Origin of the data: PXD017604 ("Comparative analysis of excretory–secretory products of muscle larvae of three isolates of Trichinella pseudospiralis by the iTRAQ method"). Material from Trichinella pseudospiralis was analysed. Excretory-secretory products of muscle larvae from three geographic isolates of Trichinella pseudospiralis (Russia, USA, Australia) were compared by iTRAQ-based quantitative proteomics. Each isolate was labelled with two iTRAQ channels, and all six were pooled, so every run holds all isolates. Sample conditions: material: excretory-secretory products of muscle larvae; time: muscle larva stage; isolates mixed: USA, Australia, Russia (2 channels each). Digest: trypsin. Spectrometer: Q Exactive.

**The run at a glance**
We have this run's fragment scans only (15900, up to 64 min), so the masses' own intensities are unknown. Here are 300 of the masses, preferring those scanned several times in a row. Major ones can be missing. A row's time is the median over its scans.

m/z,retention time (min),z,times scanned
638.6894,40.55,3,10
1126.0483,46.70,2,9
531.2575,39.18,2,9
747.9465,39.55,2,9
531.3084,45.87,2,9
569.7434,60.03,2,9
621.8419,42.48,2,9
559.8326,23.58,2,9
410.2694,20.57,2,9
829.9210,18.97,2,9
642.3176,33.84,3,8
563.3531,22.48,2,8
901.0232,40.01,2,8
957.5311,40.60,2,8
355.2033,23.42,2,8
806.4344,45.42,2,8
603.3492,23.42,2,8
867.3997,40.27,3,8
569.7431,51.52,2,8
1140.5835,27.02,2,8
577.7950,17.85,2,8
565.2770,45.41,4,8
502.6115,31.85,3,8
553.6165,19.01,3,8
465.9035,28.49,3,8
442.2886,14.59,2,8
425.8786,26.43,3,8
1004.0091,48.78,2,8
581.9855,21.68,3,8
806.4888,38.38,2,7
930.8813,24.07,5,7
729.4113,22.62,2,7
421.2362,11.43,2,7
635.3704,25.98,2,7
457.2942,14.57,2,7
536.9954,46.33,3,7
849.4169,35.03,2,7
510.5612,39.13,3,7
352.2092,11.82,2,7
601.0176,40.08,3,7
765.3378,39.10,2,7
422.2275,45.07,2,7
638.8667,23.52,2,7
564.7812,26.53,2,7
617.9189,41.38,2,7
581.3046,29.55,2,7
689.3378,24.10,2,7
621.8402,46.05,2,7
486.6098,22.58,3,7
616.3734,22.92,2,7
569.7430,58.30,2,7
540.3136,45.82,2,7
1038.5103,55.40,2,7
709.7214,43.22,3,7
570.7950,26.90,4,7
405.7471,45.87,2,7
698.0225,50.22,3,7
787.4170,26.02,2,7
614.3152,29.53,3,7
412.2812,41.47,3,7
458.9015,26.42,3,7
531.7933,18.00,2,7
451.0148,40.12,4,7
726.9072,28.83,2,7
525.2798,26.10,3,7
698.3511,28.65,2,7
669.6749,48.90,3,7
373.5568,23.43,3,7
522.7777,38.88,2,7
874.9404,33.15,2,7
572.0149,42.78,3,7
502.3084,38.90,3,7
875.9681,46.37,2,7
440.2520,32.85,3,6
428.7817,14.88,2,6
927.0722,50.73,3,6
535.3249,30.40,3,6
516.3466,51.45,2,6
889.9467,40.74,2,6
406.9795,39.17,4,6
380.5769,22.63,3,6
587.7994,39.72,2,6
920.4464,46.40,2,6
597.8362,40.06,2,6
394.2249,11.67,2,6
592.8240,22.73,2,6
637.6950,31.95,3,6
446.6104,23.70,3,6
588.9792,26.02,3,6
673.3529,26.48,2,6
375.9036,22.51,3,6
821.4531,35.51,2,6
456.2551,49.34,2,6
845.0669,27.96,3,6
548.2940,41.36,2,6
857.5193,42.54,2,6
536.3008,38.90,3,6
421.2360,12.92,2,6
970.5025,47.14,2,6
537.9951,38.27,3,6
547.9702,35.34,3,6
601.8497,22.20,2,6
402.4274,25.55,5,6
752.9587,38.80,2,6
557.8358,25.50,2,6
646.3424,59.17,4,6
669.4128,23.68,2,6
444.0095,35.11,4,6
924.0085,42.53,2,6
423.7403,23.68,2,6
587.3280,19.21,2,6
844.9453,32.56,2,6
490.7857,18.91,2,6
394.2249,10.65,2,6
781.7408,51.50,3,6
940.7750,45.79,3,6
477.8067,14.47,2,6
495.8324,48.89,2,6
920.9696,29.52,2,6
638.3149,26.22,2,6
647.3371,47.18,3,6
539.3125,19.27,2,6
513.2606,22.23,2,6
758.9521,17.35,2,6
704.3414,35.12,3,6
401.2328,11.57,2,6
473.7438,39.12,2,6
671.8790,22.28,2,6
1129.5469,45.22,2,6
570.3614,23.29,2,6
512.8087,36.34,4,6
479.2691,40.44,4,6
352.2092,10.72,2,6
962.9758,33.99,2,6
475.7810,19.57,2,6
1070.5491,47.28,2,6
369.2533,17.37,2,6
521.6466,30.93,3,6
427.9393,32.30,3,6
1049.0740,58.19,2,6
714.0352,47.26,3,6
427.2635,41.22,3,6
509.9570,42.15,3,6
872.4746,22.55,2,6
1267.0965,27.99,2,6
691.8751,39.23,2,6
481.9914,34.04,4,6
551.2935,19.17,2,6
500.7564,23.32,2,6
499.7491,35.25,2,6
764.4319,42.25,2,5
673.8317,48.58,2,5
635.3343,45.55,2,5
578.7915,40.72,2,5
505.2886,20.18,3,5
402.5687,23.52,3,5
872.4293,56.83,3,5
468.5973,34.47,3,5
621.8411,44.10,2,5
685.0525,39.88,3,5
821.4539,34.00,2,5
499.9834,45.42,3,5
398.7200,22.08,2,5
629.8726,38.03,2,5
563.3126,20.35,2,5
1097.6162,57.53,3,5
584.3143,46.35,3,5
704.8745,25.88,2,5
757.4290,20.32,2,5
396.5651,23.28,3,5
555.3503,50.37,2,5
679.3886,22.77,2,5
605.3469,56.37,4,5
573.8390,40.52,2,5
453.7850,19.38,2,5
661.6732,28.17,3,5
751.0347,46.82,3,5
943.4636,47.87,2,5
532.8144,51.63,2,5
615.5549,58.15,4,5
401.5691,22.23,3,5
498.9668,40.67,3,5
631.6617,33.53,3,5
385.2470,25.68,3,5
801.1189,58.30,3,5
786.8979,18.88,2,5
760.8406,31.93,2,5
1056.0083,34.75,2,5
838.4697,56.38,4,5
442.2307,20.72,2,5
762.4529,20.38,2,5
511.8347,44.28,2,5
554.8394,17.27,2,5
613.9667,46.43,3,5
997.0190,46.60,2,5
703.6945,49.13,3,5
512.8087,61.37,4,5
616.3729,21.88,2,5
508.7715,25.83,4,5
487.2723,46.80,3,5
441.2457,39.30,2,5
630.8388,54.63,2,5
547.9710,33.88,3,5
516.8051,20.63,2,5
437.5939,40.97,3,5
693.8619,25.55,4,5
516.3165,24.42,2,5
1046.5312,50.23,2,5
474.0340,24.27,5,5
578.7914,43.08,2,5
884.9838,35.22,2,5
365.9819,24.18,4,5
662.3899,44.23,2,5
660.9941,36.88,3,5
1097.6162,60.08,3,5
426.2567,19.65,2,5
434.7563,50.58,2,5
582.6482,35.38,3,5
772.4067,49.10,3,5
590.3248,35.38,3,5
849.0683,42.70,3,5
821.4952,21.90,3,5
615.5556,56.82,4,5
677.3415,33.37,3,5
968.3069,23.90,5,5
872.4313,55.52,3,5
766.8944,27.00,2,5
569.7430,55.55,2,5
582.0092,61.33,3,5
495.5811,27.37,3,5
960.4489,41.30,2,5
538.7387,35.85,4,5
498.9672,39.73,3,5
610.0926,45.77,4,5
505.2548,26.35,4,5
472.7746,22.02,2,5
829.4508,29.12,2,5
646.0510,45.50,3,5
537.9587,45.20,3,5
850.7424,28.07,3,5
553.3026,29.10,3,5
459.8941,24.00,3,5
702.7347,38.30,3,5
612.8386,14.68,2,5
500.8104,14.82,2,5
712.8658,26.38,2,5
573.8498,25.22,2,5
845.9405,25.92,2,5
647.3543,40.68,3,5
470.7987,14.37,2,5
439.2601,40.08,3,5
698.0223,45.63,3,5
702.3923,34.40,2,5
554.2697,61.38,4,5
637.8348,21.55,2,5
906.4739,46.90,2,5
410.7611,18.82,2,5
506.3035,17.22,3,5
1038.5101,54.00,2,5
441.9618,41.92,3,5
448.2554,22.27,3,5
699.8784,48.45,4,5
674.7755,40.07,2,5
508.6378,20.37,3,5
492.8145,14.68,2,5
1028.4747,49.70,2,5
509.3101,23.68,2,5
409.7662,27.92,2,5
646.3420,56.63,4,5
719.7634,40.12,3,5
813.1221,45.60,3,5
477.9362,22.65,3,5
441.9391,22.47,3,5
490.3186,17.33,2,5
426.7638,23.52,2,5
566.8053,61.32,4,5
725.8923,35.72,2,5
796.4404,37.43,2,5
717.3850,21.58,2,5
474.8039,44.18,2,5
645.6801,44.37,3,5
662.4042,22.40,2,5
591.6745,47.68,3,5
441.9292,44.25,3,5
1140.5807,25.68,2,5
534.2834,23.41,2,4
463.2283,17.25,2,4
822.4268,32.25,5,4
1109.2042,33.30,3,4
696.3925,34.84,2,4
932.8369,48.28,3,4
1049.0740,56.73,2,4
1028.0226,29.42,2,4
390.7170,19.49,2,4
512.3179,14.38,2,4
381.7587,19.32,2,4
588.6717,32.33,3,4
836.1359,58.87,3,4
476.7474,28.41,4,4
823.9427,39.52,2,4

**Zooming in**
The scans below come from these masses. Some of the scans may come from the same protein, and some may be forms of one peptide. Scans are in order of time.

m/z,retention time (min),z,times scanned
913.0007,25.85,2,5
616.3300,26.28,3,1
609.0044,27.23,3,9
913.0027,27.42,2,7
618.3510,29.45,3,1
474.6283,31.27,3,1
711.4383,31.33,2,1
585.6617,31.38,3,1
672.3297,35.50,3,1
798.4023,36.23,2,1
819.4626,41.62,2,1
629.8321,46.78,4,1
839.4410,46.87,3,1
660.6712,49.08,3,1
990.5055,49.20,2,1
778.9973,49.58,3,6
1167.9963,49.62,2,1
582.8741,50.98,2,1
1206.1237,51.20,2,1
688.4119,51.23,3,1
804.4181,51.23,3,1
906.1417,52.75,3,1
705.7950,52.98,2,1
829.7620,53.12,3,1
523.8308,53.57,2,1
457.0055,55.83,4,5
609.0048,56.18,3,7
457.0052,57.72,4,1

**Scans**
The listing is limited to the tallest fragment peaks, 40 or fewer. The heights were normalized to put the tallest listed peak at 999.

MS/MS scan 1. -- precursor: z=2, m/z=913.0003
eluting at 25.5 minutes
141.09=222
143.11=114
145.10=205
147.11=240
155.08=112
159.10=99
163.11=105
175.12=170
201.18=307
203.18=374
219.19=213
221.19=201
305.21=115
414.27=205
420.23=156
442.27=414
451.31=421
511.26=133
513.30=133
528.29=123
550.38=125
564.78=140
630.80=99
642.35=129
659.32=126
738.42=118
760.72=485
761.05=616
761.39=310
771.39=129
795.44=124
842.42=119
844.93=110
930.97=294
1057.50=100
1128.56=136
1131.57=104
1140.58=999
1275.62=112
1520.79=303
Annotation:
- y1, 451.31
- b1, 442.27
- a1, 414.27
- b8(2+), 564.78
- b8, 1128.56
- b2, 513.30
- b4, 771.39
- b3, 642.35
- y2, 550.38
- b5, 842.42
- tag ion, 305.21
- b9, 1275.62
- b7, 1057.50
Best hit: [+304.2054]-HAEEASQAFVK[+304.2054], probability 0.99

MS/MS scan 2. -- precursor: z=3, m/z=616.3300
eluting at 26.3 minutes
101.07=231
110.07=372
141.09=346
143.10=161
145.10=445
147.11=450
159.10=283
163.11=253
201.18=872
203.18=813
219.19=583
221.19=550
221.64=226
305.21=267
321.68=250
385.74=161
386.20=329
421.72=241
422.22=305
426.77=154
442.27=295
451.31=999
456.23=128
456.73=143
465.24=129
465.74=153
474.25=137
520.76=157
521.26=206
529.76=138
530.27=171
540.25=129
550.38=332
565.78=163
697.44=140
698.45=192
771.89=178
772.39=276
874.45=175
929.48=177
Annotation: nothing assigned
Best hit: unidentified

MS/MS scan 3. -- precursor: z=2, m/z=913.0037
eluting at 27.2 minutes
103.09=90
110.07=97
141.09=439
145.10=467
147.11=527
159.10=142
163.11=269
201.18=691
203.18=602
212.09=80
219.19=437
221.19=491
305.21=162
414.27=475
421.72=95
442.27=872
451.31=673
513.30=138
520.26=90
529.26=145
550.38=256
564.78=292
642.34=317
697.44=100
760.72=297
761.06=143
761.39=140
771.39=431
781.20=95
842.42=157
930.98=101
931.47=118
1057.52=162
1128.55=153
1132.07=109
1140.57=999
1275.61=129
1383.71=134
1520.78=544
Same precursor as scan 1, but 2 min later. Shared peaks include that scan's b4, b5, b7, b8, b8(2+), b9, y1 and y2.
Annotation:
- b1, 442.27
- y1, 451.31
- a1, 414.27
- b4, 771.39
- b3, 642.34
- b8(2+), 564.78
- y2, 550.38
- tag ion, 305.21
- b7, 1057.52
- b5, 842.42
- b8, 1128.55
- b7(2+), 529.26
- b2, 513.30
- y10, 1383.71
- b9, 1275.61
- y3, 697.44
- imm. H, 110.07
- b5(2+), 421.72
- b7-H2O(2+), 520.26
Best hit: [+304.2054]-HAEEASQAFVK[+304.2054], probability 0.99

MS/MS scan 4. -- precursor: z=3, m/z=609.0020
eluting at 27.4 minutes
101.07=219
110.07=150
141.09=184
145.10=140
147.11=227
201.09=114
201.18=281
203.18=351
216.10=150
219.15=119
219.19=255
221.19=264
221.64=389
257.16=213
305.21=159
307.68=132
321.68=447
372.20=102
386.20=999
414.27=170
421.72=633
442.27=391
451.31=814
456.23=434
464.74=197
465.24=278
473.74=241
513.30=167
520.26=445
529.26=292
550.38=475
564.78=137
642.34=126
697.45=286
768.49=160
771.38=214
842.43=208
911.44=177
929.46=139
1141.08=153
The same neutral mass as scan 1, at another charge, but 2 min later. Shared peaks include that scan's b1, b2, b3, b4, b5, b8(2+), y1 and y2.
Annotation:
- b4(2+), 386.20
- y1, 451.31
- b5(2+), 421.72
- y2, 550.38
- b3(2+), 321.68
- b7-H2O(2+), 520.26
- b6-H2O(2+), 456.23
- b1, 442.27
- b1(2+), 221.64
- b7(2+), 529.26
- y3, 697.45
- b6(2+), 465.24
- imm. Q, 101.07
- b4, 771.38
- b2(2+), 257.16
- b5, 842.43
- b6-H2O, 911.44
- a1, 414.27
- b2, 513.30
- y4, 768.49
- tag ion, 305.21
- internal-SQ, 216.10
- imm. H, 110.07
- b6, 929.46
- b8(2+), 564.78
- b3, 642.34
- internal-AE, 201.09
Best hit: [+304.2054]-HAEEASQAFVK[+304.2054], probability 0.99

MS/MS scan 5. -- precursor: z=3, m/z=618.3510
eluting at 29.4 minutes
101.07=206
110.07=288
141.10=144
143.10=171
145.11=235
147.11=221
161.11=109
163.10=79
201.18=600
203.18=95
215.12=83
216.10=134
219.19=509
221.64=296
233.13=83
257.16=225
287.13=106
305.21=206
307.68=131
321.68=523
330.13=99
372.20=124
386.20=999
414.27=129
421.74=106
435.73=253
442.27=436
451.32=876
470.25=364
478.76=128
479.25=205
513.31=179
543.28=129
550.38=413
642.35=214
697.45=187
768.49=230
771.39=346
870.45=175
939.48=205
Annotation:
- b4(2+), 386.20
- y1, 451.32
- b3(2+), 321.68
- b1, 442.27
- y2, 550.38
- b6-H2O(2+), 470.25
- b4, 771.39
- b1(2+), 221.64
- imm. H, 110.07
- b5(2+), 435.73
- y4, 768.49
- b2(2+), 257.16
- b3, 642.35
- imm. Q, 101.07
- tag ion, 305.21
- b6(2+), 479.25
- b6-H2O, 939.48
- y3, 697.45
- b2, 513.31
- b5, 870.45
- internal-SQ, 216.10
- a1, 414.27
- b7(2+), 543.28
- internal-SQA, 287.13
- internal-AEE, 330.13
Best hit: [+304.2054]-HAEEVSQAFVK[+304.2054], probability 0.99

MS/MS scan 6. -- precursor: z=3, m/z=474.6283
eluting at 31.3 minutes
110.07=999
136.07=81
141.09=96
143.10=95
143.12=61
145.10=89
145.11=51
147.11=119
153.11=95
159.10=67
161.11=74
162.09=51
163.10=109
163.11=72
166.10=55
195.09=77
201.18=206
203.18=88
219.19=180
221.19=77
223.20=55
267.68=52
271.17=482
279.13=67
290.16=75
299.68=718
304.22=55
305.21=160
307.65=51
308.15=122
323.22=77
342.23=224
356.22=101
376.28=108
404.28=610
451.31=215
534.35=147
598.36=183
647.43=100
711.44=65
Annotation:
- imm. H, 110.07
- b3(2+), 299.68
- b1, 404.28
- b2(2+), 271.17
- y1, 451.31
- b3, 598.36
- tag ion, 305.21
- y2-CH4SO, 534.35
- a1, 376.28
- b4(2+), 356.22
- y3-CH4SO, 647.43
- internal-HG, 195.09
- b4, 711.44
Best hit: [+304.2054]-VHGILM[+15.9949]K[+304.2054], probability 0.90

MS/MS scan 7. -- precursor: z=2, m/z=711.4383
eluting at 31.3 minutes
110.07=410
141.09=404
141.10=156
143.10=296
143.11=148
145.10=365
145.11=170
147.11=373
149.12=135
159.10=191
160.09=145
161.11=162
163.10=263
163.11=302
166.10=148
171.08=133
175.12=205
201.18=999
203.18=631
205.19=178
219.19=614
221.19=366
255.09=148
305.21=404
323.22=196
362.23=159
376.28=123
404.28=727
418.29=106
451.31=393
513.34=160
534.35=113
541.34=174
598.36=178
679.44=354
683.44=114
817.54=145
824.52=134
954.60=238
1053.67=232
The same neutral mass as scan 6, at another charge and at about the same time. Recurring here: that scan's b1, b3 and y1.
Annotation:
- b1, 404.28
- imm. H, 110.07
- tag ion, 305.21
- y1, 451.31
- precursor-CH4SO(2+), 679.44
- y6-CH4SO, 954.60
- b3, 598.36
- b2, 541.34
- a2, 513.34
- y5-CH4SO, 817.54
- b5, 824.52
- a1, 376.28
- y2-CH4SO, 534.35
Best hit: [+304.2054]-VHGILM[+15.9949]K[+304.2054], probability 0.98

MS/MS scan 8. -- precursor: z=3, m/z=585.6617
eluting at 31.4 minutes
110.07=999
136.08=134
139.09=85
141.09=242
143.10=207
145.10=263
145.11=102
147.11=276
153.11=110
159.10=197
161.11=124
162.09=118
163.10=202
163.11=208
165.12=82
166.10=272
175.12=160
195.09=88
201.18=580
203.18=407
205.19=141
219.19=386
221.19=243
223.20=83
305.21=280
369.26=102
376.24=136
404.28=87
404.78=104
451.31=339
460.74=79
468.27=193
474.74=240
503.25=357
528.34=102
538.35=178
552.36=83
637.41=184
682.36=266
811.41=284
Annotation:
- imm. H, 110.07
- b6(2+), 503.25
- y1, 451.31
- b4, 811.41
- tag ion, 305.21
- b3, 682.36
- b5(2+), 474.74
- b1, 468.27
- y3, 637.41
- y2, 538.35
- imm. Y, 136.08
Best hit: [+304.2054]-YVDEHGIVSK[+304.2054], probability 0.90

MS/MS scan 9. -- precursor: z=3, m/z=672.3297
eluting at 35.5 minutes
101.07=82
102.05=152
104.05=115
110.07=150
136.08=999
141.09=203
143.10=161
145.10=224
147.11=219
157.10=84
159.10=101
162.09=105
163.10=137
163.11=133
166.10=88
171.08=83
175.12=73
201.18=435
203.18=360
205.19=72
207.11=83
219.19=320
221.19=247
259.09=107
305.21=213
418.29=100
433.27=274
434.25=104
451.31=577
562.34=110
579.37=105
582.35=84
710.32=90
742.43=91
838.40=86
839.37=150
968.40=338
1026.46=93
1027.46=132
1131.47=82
Annotation:
- imm. Y, 136.08
- y1, 451.31
- b5, 968.40
- b1, 433.27
- tag ion, 305.21
- imm. E, 102.05
- b4, 839.37
- y2-NH3, 562.34
- y2, 579.37
- y5-NH3(2+), 434.25
- y3, 742.43
- b3, 710.32
- imm. Q, 101.07
- b6, 1131.47
Best hit: [+304.2054]-QC[+45.9877]QEEYAAYQK[+304.2054], probability 0.99

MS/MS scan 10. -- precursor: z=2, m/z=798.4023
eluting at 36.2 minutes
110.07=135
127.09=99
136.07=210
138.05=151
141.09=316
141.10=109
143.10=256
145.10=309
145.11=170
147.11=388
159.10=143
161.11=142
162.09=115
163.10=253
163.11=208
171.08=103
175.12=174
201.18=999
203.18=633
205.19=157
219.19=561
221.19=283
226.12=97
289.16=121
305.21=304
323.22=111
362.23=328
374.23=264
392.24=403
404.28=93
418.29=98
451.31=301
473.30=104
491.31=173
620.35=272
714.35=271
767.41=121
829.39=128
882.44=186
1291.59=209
Annotation:
- b1, 392.24
- tag ion, 305.21
- y1, 451.31
- b3, 620.35
- y3, 714.35
- b5, 882.44
- b2, 491.31
- b4, 767.41
- b2-H2O, 473.30
Best hit: [+304.2054]-SVEFN[+0.9840]NC[+45.9877]K[+304.2054], probability 0.99

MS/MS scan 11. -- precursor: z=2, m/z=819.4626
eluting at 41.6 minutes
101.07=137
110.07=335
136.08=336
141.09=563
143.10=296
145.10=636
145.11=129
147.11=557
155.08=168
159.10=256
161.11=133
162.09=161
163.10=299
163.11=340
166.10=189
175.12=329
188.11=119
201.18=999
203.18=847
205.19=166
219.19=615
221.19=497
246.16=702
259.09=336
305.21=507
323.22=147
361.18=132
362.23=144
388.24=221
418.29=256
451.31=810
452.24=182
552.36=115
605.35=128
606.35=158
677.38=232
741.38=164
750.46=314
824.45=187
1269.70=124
Annotation: nothing assigned
Best hit: unknown

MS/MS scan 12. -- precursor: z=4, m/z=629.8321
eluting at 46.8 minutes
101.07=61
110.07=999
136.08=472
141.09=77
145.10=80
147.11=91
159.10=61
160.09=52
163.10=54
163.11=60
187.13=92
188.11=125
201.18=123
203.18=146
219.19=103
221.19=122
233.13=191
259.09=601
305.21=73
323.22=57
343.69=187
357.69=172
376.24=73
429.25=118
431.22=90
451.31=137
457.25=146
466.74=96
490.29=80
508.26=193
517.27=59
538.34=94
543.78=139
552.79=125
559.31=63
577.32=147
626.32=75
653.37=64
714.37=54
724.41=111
Annotation:
- imm. H, 110.07
- imm. Y, 136.08
- b7-H2O(2+), 508.26
- b4(2+), 357.69
- b3, 577.32
- b8-H2O(2+), 543.78
- y1, 451.31
- b8(2+), 552.79
- y4, 724.41
- b6(2+), 466.74
- y2, 538.34
- b5(2+), 431.22
- b2, 490.29
- b9(2+), 626.32
- b1, 376.24
- tag ion, 305.21
- y3, 653.37
- b3-H2O, 559.31
- imm. Q, 101.07
- b7(2+), 517.27
- b4, 714.37
Best hit: [+304.2054]-ANSHFATAFYQHLADSK[+304.2054], probability 0.99

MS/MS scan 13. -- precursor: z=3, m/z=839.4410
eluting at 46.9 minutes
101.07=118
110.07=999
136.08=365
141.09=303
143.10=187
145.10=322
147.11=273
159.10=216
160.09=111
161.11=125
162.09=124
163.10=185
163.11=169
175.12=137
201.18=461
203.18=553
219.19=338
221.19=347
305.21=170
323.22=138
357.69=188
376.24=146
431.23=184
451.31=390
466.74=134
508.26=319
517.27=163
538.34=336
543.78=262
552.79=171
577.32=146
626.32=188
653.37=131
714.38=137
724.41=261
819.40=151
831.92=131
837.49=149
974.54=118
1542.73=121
The same neutral mass as scan 12, at another charge and at about the same time. The peaks in common include that scan's b6(2+), b7(2+), b8(2+), b9(2+), y1, y2, y3 and y4.
Annotation:
- imm. H, 110.07
- y1, 451.31
- imm. Y, 136.08
- y2, 538.34
- b7-H2O(2+), 508.26
- b8-H2O(2+), 543.78
- y4, 724.41
- b4(2+), 357.69
- b9(2+), 626.32
- b5(2+), 431.23
- b8(2+), 552.79
- b7(2+), 517.27
- y5, 837.49
- b1, 376.24
- b3, 577.32
- b4, 714.38
- b6(2+), 466.74
- y3, 653.37
- b11, 1542.73
- imm. Q, 101.07
- y6, 974.54
Best hit: [+304.2054]-ANSHFATAFYQHLADSK[+304.2054], probability 0.99

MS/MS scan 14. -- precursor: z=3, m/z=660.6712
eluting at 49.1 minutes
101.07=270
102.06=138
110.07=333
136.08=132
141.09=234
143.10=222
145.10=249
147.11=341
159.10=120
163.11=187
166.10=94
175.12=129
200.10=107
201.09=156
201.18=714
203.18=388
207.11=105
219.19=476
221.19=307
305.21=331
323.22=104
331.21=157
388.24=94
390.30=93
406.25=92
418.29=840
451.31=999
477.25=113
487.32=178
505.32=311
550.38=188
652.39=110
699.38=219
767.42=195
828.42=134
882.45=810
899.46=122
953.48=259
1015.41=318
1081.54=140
Annotation:
- y1, 451.31
- b1, 418.29
- b5, 882.45
- tag ion, 305.21
- b2, 505.32
- imm. Q, 101.07
- b6, 953.48
- y3, 699.38
- b4, 767.42
- y2, 550.38
- b2-H2O, 487.32
- internal-AE, 201.09
- b7, 1081.54
- imm. E, 102.06
- y4, 828.42
- y5, 899.46
- b3, 652.39
- internal-AQ, 200.10
- a1, 390.30
Best hit: [+304.2054]-LSFDDAQAEC[+45.9877]VK[+304.2054], probability 0.99

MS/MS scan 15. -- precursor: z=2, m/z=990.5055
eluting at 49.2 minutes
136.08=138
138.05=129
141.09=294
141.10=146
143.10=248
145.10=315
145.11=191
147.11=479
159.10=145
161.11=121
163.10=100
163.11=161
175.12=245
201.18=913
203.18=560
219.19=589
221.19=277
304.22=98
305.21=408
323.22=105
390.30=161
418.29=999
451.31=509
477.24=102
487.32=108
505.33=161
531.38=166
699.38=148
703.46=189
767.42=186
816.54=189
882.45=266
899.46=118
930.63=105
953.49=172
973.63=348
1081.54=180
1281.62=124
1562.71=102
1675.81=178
Same neutral mass as scan 14, in a different charge state and at about the same time. The peaks in common include that scan's b2, b4, b5, b6, b7, y1, y3 and y5.
Annotation:
- b1, 418.29
- y1, 451.31
- b5, 882.45
- b4, 767.42
- b7, 1081.54
- b6, 953.49
- b2, 505.33
- a1, 390.30
- y3, 699.38
- b9, 1281.62
- y5, 899.46
- b2-H2O, 487.32
- y11, 1562.71
Best hit: [+304.2054]-LSFDDAQAEC[+45.9877]VK[+304.2054], probability 0.99

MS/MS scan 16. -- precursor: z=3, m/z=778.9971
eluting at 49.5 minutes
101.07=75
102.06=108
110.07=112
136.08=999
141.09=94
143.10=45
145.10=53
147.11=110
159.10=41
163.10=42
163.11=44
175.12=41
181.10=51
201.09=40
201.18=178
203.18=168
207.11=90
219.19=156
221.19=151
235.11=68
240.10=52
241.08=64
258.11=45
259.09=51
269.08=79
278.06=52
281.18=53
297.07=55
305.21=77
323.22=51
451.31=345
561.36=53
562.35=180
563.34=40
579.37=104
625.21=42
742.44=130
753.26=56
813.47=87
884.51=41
Compared with scan 9, the neutral mass is about 320.00 Da heavier. Recurring here: scan 9's y1, y2 and y3. Moved by the same mass: that scan's b1 to 753.26 (b6 here).
Annotation:
- imm. Y, 136.08
- y1, 451.31
- y2-NH3, 562.35
- y3, 742.44
- imm. E, 102.06
- y2, 579.37
- internal-YA-CO, 207.11
- y4, 813.47
- a2, 269.08
- imm. Q, 101.07
- internal-YA, 235.11
- internal-EE-H2O, 241.08
- b6, 753.26
- b2, 297.07
- y2-H2O, 561.36
- internal-QC[+45.9877], 278.06
- internal-EQ-H2O, 240.10
- internal-EE, 259.09
- internal-EQ, 258.11
- b5, 625.21
- y5, 884.51
- internal-AE, 201.09
Best hit: FC[+45.9877]AEQQC[+45.9877]QEEYAAYQK[+304.2054], probability 0.99

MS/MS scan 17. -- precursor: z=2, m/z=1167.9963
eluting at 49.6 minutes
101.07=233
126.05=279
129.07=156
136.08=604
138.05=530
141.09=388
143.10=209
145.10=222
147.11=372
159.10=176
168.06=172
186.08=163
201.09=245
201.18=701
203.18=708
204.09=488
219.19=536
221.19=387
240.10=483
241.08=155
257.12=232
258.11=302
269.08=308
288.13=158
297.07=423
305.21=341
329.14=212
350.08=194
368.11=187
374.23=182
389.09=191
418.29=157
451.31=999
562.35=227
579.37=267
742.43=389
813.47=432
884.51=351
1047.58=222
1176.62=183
The same neutral mass as scan 16, in a different charge state and at about the same time. Recurring here: scan 16's b2, y1, y2, y3, y4 and y5.
Annotation:
- y1, 451.31
- imm. Y, 136.08
- y4, 813.47
- b2, 297.07
- y3, 742.43
- y5, 884.51
- a2, 269.08
- y2, 579.37
- imm. Q, 101.07
- y2-NH3, 562.35
- y6, 1047.58
- internal-AEQ, 329.14
- internal-C[+45.9877]AE, 350.08
- b3, 368.11
- y7, 1176.62
Best hit: FC[+45.9877]AEQQC[+45.9877]QEEYAAYQK[+304.2054], probability 0.99

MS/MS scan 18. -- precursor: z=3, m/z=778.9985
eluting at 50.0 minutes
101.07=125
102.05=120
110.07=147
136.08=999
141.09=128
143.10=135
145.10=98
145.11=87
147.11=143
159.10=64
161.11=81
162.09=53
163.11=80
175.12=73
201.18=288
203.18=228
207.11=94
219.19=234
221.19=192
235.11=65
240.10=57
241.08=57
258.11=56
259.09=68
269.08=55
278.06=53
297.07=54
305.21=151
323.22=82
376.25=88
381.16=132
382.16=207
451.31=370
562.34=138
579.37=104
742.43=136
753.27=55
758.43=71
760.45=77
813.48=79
Same precursor as scan 16 and at about the same time. The peaks in common include that scan's b2, b6, y1, y2, y3 and y4.
Annotation:
- imm. Y, 136.08
- y1, 451.31
- tag ion, 305.21
- y2-NH3, 562.34
- y3, 742.43
- imm. Q, 101.07
- imm. E, 102.05
- y2, 579.37
- y4, 813.48
- a2, 269.08
- b6, 753.27
- b2, 297.07
Best hit: FC[+45.9877]AEQQC[+45.9877]QEEYAAYQK[+304.2054], probability 0.90

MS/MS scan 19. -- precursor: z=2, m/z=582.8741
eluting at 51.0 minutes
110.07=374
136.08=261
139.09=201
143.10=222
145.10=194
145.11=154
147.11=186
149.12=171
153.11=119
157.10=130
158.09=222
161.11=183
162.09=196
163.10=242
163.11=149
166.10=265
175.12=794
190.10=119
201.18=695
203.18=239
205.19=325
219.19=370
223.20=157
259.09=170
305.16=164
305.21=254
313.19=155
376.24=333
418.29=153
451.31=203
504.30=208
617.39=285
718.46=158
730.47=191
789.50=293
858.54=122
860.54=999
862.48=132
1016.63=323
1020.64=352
Annotation:
- y1, 175.12
- b1, 376.24
- y6, 789.50
- b3, 617.39
- tag ion, 305.21
- y1-NH3, 158.09
- b4, 730.47
- y2-NH3, 305.16
Best hit: [+304.2054]-AIQLLFR, probability 0.95

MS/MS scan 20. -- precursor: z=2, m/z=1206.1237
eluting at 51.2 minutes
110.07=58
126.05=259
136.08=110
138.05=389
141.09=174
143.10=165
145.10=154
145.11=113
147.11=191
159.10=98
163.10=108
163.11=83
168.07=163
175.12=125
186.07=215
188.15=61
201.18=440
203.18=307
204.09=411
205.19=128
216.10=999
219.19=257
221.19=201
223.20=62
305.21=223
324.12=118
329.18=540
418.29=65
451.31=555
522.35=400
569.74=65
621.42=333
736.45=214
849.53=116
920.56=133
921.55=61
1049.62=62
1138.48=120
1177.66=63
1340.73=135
Annotation:
- b2, 216.10
- y1, 451.31
- b3, 329.18
- y2, 522.35
- y3, 621.42
- tag ion, 305.21
- y4, 736.45
- y9, 1340.73
- y6, 920.56
- y5, 849.53
- imm. Y, 136.08
- y8, 1177.66
- y7, 1049.62
Best hit: TNIVENSQNAYQEALDVAK[+304.2054], probability 0.99

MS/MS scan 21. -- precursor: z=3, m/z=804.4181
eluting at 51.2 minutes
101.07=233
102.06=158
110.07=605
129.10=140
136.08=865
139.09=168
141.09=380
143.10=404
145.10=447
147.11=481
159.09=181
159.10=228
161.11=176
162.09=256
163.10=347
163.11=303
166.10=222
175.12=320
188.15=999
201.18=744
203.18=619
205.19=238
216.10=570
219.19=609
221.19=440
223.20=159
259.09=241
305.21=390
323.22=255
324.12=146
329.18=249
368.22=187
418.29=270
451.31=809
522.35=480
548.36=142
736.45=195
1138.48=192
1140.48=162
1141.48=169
The same neutral mass as scan 20, at another charge and at about the same time. Recurring here: scan 20's b2, b3, y1, y2 and y4.
Annotation:
- imm. Y, 136.08
- y1, 451.31
- b2, 216.10
- y2, 522.35
- b3, 329.18
- imm. Q, 101.07
- y4, 736.45
- imm. E, 102.06
Best hit: TNIVENSQNAYQEALDVAK[+304.2054], probability 0.80

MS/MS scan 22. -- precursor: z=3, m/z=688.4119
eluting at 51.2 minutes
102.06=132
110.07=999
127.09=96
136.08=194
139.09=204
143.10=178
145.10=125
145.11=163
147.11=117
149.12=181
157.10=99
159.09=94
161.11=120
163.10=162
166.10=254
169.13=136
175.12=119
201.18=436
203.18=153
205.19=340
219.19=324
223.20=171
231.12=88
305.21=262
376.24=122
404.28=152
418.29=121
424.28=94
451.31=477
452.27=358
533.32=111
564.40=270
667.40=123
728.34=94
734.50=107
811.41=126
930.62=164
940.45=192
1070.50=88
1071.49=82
Annotation: nothing assigned
Best hit: no reliable match

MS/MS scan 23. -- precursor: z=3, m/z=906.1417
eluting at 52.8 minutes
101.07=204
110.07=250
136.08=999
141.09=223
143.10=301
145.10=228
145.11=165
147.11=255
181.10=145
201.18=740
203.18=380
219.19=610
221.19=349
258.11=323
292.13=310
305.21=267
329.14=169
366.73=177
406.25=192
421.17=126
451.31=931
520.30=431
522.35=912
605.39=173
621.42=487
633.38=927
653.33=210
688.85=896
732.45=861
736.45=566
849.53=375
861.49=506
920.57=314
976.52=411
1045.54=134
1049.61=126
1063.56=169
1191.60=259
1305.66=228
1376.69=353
Against scan 20, the neutral mass is about 305.17 Da heavier. Shared peaks include that scan's y1, y2, y3, y4, y5, y6 and y7.
Annotation:
- imm. Y, 136.08
- y1, 451.31
- b3, 633.38
- y2, 522.35
- b4, 732.45
- y4, 736.45
- b5, 861.49
- y3, 621.42
- b2, 520.30
- b6, 976.52
- y5, 849.53
- b10, 1376.69
- internal-QE, 258.11
- y6, 920.57
- internal-YQ, 292.13
- tag ion, 305.21
- b8, 1191.60
- b9, 1305.66
- imm. Q, 101.07
- b1, 406.25
- a3, 605.39
- internal-QEA, 329.14
- b7, 1063.56
- b7-H2O, 1045.54
- y7, 1049.61
- internal-YQE, 421.17
Best hit: [+304.2054]-TNIVEN[+0.9840]SQNAYQEALDVAK[+304.2054], probability 0.99

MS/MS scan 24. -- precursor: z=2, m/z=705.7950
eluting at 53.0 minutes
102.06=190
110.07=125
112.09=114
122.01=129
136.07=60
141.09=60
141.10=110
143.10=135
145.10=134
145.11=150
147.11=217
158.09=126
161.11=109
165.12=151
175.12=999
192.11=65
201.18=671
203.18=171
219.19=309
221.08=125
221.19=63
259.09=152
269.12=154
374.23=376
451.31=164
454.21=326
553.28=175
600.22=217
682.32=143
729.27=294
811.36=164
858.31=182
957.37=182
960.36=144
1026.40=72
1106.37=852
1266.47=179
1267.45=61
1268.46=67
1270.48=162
Annotation:
- y1, 175.12
- b1, 454.21
- y5, 729.27
- y4, 600.22
- imm. E, 102.06
- y7, 957.37
- y6, 858.31
- b2, 553.28
- b4, 811.36
- b5, 960.36
- b3, 682.32
- y1-NH3, 158.09
- imm. R-NH3, 112.09
Best hit: [+304.2054]-C[+45.9877]VEEC[+45.9877]FER, probability 0.99

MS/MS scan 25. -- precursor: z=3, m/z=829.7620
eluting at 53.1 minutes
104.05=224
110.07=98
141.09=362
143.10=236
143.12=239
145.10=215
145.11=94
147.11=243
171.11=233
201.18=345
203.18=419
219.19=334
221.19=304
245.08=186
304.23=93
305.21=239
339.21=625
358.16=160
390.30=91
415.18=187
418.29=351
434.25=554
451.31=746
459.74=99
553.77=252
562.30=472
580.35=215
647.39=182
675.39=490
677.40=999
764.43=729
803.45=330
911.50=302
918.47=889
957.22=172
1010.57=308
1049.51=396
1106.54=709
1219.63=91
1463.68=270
Annotation:
- y3, 677.40
- b5, 918.47
- y1, 451.31
- y4, 764.43
- b7, 1106.54
- y3(2+), 339.21
- b1, 434.25
- b3, 675.39
- b2, 562.30
- b6, 1049.51
- b4, 803.45
- y5, 911.50
- b10, 1463.68
- tag ion, 305.21
- internal-GL-CO, 143.12
- internal-GL, 171.11
- imm. M, 104.05
- y2, 580.35
- internal-ED, 245.08
- a3, 647.39
Best hit: [+304.2054]-EQLQDMGLEDLFSPEK[+304.2054], probability 0.99

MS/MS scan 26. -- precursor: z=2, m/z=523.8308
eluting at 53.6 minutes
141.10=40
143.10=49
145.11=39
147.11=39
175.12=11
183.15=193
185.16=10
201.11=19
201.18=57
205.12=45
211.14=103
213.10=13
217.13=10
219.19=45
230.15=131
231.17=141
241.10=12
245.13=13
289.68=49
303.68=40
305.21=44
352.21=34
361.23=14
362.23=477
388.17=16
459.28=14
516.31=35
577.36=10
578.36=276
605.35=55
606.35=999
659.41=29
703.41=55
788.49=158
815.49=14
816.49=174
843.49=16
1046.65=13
Annotation:
- b3, 606.35
- b1, 362.23
- a3, 578.36
- internal-PI-CO, 183.15
- b5, 816.49
- a5, 788.49
- y2, 231.17
- internal-PI, 211.14
- b4, 703.41
- tag ion, 305.21
- b2, 459.28
- internal-PF, 245.13
- precursor, 1046.65
- internal-PF-CO, 217.13
Best hit: [+304.2054]-GPFPIIV, probability 0.95

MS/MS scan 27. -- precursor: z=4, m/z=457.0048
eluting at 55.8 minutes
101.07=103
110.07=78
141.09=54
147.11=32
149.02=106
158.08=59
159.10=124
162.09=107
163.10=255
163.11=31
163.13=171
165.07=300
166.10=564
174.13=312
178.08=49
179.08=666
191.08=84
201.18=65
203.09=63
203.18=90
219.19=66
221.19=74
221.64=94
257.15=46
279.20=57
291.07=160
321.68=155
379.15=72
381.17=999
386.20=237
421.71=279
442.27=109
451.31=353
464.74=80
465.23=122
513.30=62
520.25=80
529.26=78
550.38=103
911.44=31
Same neutral mass as scan 3, at another charge, but 29 min later. Shared peaks include scan 3's b1, b2, b5(2+), b7(2+), y1 and y2.
Annotation:
- y1, 451.31
- b5(2+), 421.71
- b4(2+), 386.20
- b3(2+), 321.68
- b6(2+), 465.23
- b1, 442.27
- y2, 550.38
- imm. Q, 101.07
- b1(2+), 221.64
- b7-H2O(2+), 520.25
- b7(2+), 529.26
- imm. H, 110.07
- b2, 513.30
- b2(2+), 257.15
- b6-H2O, 911.44
Best hit: [+304.2054]-HAEEASQAFVK[+304.2054], probability 0.99

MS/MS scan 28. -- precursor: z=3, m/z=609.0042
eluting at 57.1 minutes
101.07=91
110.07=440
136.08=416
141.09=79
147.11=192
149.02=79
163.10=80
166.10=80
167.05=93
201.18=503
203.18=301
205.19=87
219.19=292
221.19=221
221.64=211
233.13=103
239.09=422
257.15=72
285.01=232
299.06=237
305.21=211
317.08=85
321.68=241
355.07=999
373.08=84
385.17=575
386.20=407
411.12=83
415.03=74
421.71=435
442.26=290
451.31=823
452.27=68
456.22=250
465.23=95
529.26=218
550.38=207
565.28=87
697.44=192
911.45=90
The same neutral mass as scan 27, at another charge. Recurring here: scan 27's b2(2+), b3(2+), b4(2+), b5(2+), b6(2+), b7(2+), y1 and y2.
Annotation:
- y1, 451.31
- imm. H, 110.07
- b5(2+), 421.71
- b4(2+), 386.20
- b1, 442.26
- b6-H2O(2+), 456.22
- b3(2+), 321.68
- b7(2+), 529.26
- b1(2+), 221.64
- tag ion, 305.21
- y2, 550.38
- y3, 697.44
- b6(2+), 465.23
- imm. Q, 101.07
- b6-H2O, 911.45
- b2(2+), 257.15
Best hit: [+304.2054]-HAEEASQAFVK[+304.2054], probability 0.99

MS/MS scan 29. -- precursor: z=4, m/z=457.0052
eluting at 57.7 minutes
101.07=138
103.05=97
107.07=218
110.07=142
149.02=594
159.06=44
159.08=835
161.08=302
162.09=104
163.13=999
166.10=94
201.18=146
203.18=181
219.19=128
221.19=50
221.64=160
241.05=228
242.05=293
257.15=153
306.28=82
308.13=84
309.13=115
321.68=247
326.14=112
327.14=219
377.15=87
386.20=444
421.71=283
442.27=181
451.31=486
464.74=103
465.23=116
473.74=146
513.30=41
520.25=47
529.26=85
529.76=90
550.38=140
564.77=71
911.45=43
The same neutral mass as scan 28, at another charge. Shared peaks include that scan's b2(2+), b3(2+), b4(2+), b5(2+), b6(2+), b7(2+), y1 and y2.
Annotation:
- y1, 451.31
- b4(2+), 386.20
- b5(2+), 421.71
- b3(2+), 321.68
- b1, 442.27
- b1(2+), 221.64
- b2(2+), 257.15
- imm. H, 110.07
- y2, 550.38
- imm. Q, 101.07
- b6(2+), 465.23
- b7(2+)+i, 529.76
- b7(2+), 529.26
- b8(2+), 564.77
- b7-H2O(2+), 520.25
- b6-H2O, 911.45
- b2, 513.30
Best hit: [+304.2054]-HAEEASQAFVK[+304.2054], probability 0.99

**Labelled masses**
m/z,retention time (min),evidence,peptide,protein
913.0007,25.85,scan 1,[+304.2054]-HAEEASQAFVK[+304.2054],a variant or close relative of Uncharacterized protein (A0A0V1FPV5)
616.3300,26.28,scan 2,no label,-
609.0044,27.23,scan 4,[+304.2054]-HAEEASQAFVK[+304.2054],a variant or close relative of Uncharacterized protein (A0A0V1FPV5)
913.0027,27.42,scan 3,[+304.2054]-HAEEASQAFVK[+304.2054],a variant or close relative of Uncharacterized protein (A0A0V1FPV5)
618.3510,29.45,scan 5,[+304.2054]-HAEEVSQAFVK[+304.2054],Uncharacterized protein (A0A0V1FPV5)
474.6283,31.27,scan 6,[+304.2054]-VHGILM[+15.9949]K[+304.2054],Npc2a
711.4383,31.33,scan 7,[+304.2054]-VHGILM[+15.9949]K[+304.2054],Npc2a
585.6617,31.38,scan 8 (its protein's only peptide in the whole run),[+304.2054]-YVDEHGIVSK[+304.2054],enpp4 (rests on one peptide)
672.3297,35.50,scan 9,[+304.2054]-QC[+45.9877]QEEYAAYQK[+304.2054],Uncharacterized protein (A0A0V1FPV5)
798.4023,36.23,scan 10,[+304.2054]-SVEFN[+0.9840]NC[+45.9877]K[+304.2054],Npc2a
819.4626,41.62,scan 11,no label,-
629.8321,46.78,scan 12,[+304.2054]-ANSHFATAFYQHLADSK[+304.2054],"SERPINC1 of Bos taurus, a contaminant"
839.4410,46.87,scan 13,[+304.2054]-ANSHFATAFYQHLADSK[+304.2054],"SERPINC1 of Bos taurus, a contaminant"
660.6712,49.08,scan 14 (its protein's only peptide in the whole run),[+304.2054]-LSFDDAQAEC[+45.9877]VK[+304.2054],clec-91 (rests on one peptide)
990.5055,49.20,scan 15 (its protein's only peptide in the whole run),[+304.2054]-LSFDDAQAEC[+45.9877]VK[+304.2054],clec-91 (rests on one peptide)
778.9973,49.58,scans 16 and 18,FC[+45.9877]AEQQC[+45.9877]QEEYAAYQK[+304.2054],Uncharacterized protein (A0A0V1FPV5)
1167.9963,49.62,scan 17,FC[+45.9877]AEQQC[+45.9877]QEEYAAYQK[+304.2054],Uncharacterized protein (A0A0V1FPV5)
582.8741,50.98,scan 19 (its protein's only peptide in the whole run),[+304.2054]-AIQLLFR,PLEKHH2 (rests on one peptide)
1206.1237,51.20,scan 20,TNIVENSQNAYQEALDVAK[+304.2054],ftt-2
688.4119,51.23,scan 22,no label,-
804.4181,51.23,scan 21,TNIVENSQNAYQEALDVAK[+304.2054] (uncertain),"ftt-2, if the peptide is right"
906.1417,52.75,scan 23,[+304.2054]-TNIVEN[+0.9840]SQNAYQEALDVAK[+304.2054],ftt-2
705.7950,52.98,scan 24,[+304.2054]-C[+45.9877]VEEC[+45.9877]FER,Uncharacterized protein (A0A0V1FQR5)
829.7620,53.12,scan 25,[+304.2054]-EQLQDMGLEDLFSPEK[+304.2054],"SERPINC1 of Bos taurus, a contaminant"
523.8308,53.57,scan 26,[+304.2054]-GPFPIIV,"CSN2 of Bos taurus, a contaminant"
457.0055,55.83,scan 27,[+304.2054]-HAEEASQAFVK[+304.2054],a variant or close relative of Uncharacterized protein (A0A0V1FPV5)
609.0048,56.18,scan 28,[+304.2054]-HAEEASQAFVK[+304.2054],a variant or close relative of Uncharacterized protein (A0A0V1FPV5)
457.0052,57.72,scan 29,[+304.2054]-HAEEASQAFVK[+304.2054],a variant or close relative of Uncharacterized protein (A0A0V1FPV5)

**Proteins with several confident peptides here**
- Scans 1, 3, 4, 5, 9, 16, 17, 18, 27, 28 and 29: 4 peptides of Uncharacterized protein (T4D_4509, A0A0V1FPV5) or of its close relatives.
- Scans 6, 7 and 10: 2 peptides of Protein NPC2-like protein (Npc2a, A0A0V1K8N9). These scans cover residues 48-55 and 102-108 of its 342 residues.
- Scans 12, 13 and 25: 2 peptides of Antithrombin-III (SERPINC1, P41361, Bos taurus), a common contaminant. These scans cover residues 87-103 and 366-381 of its 465 residues.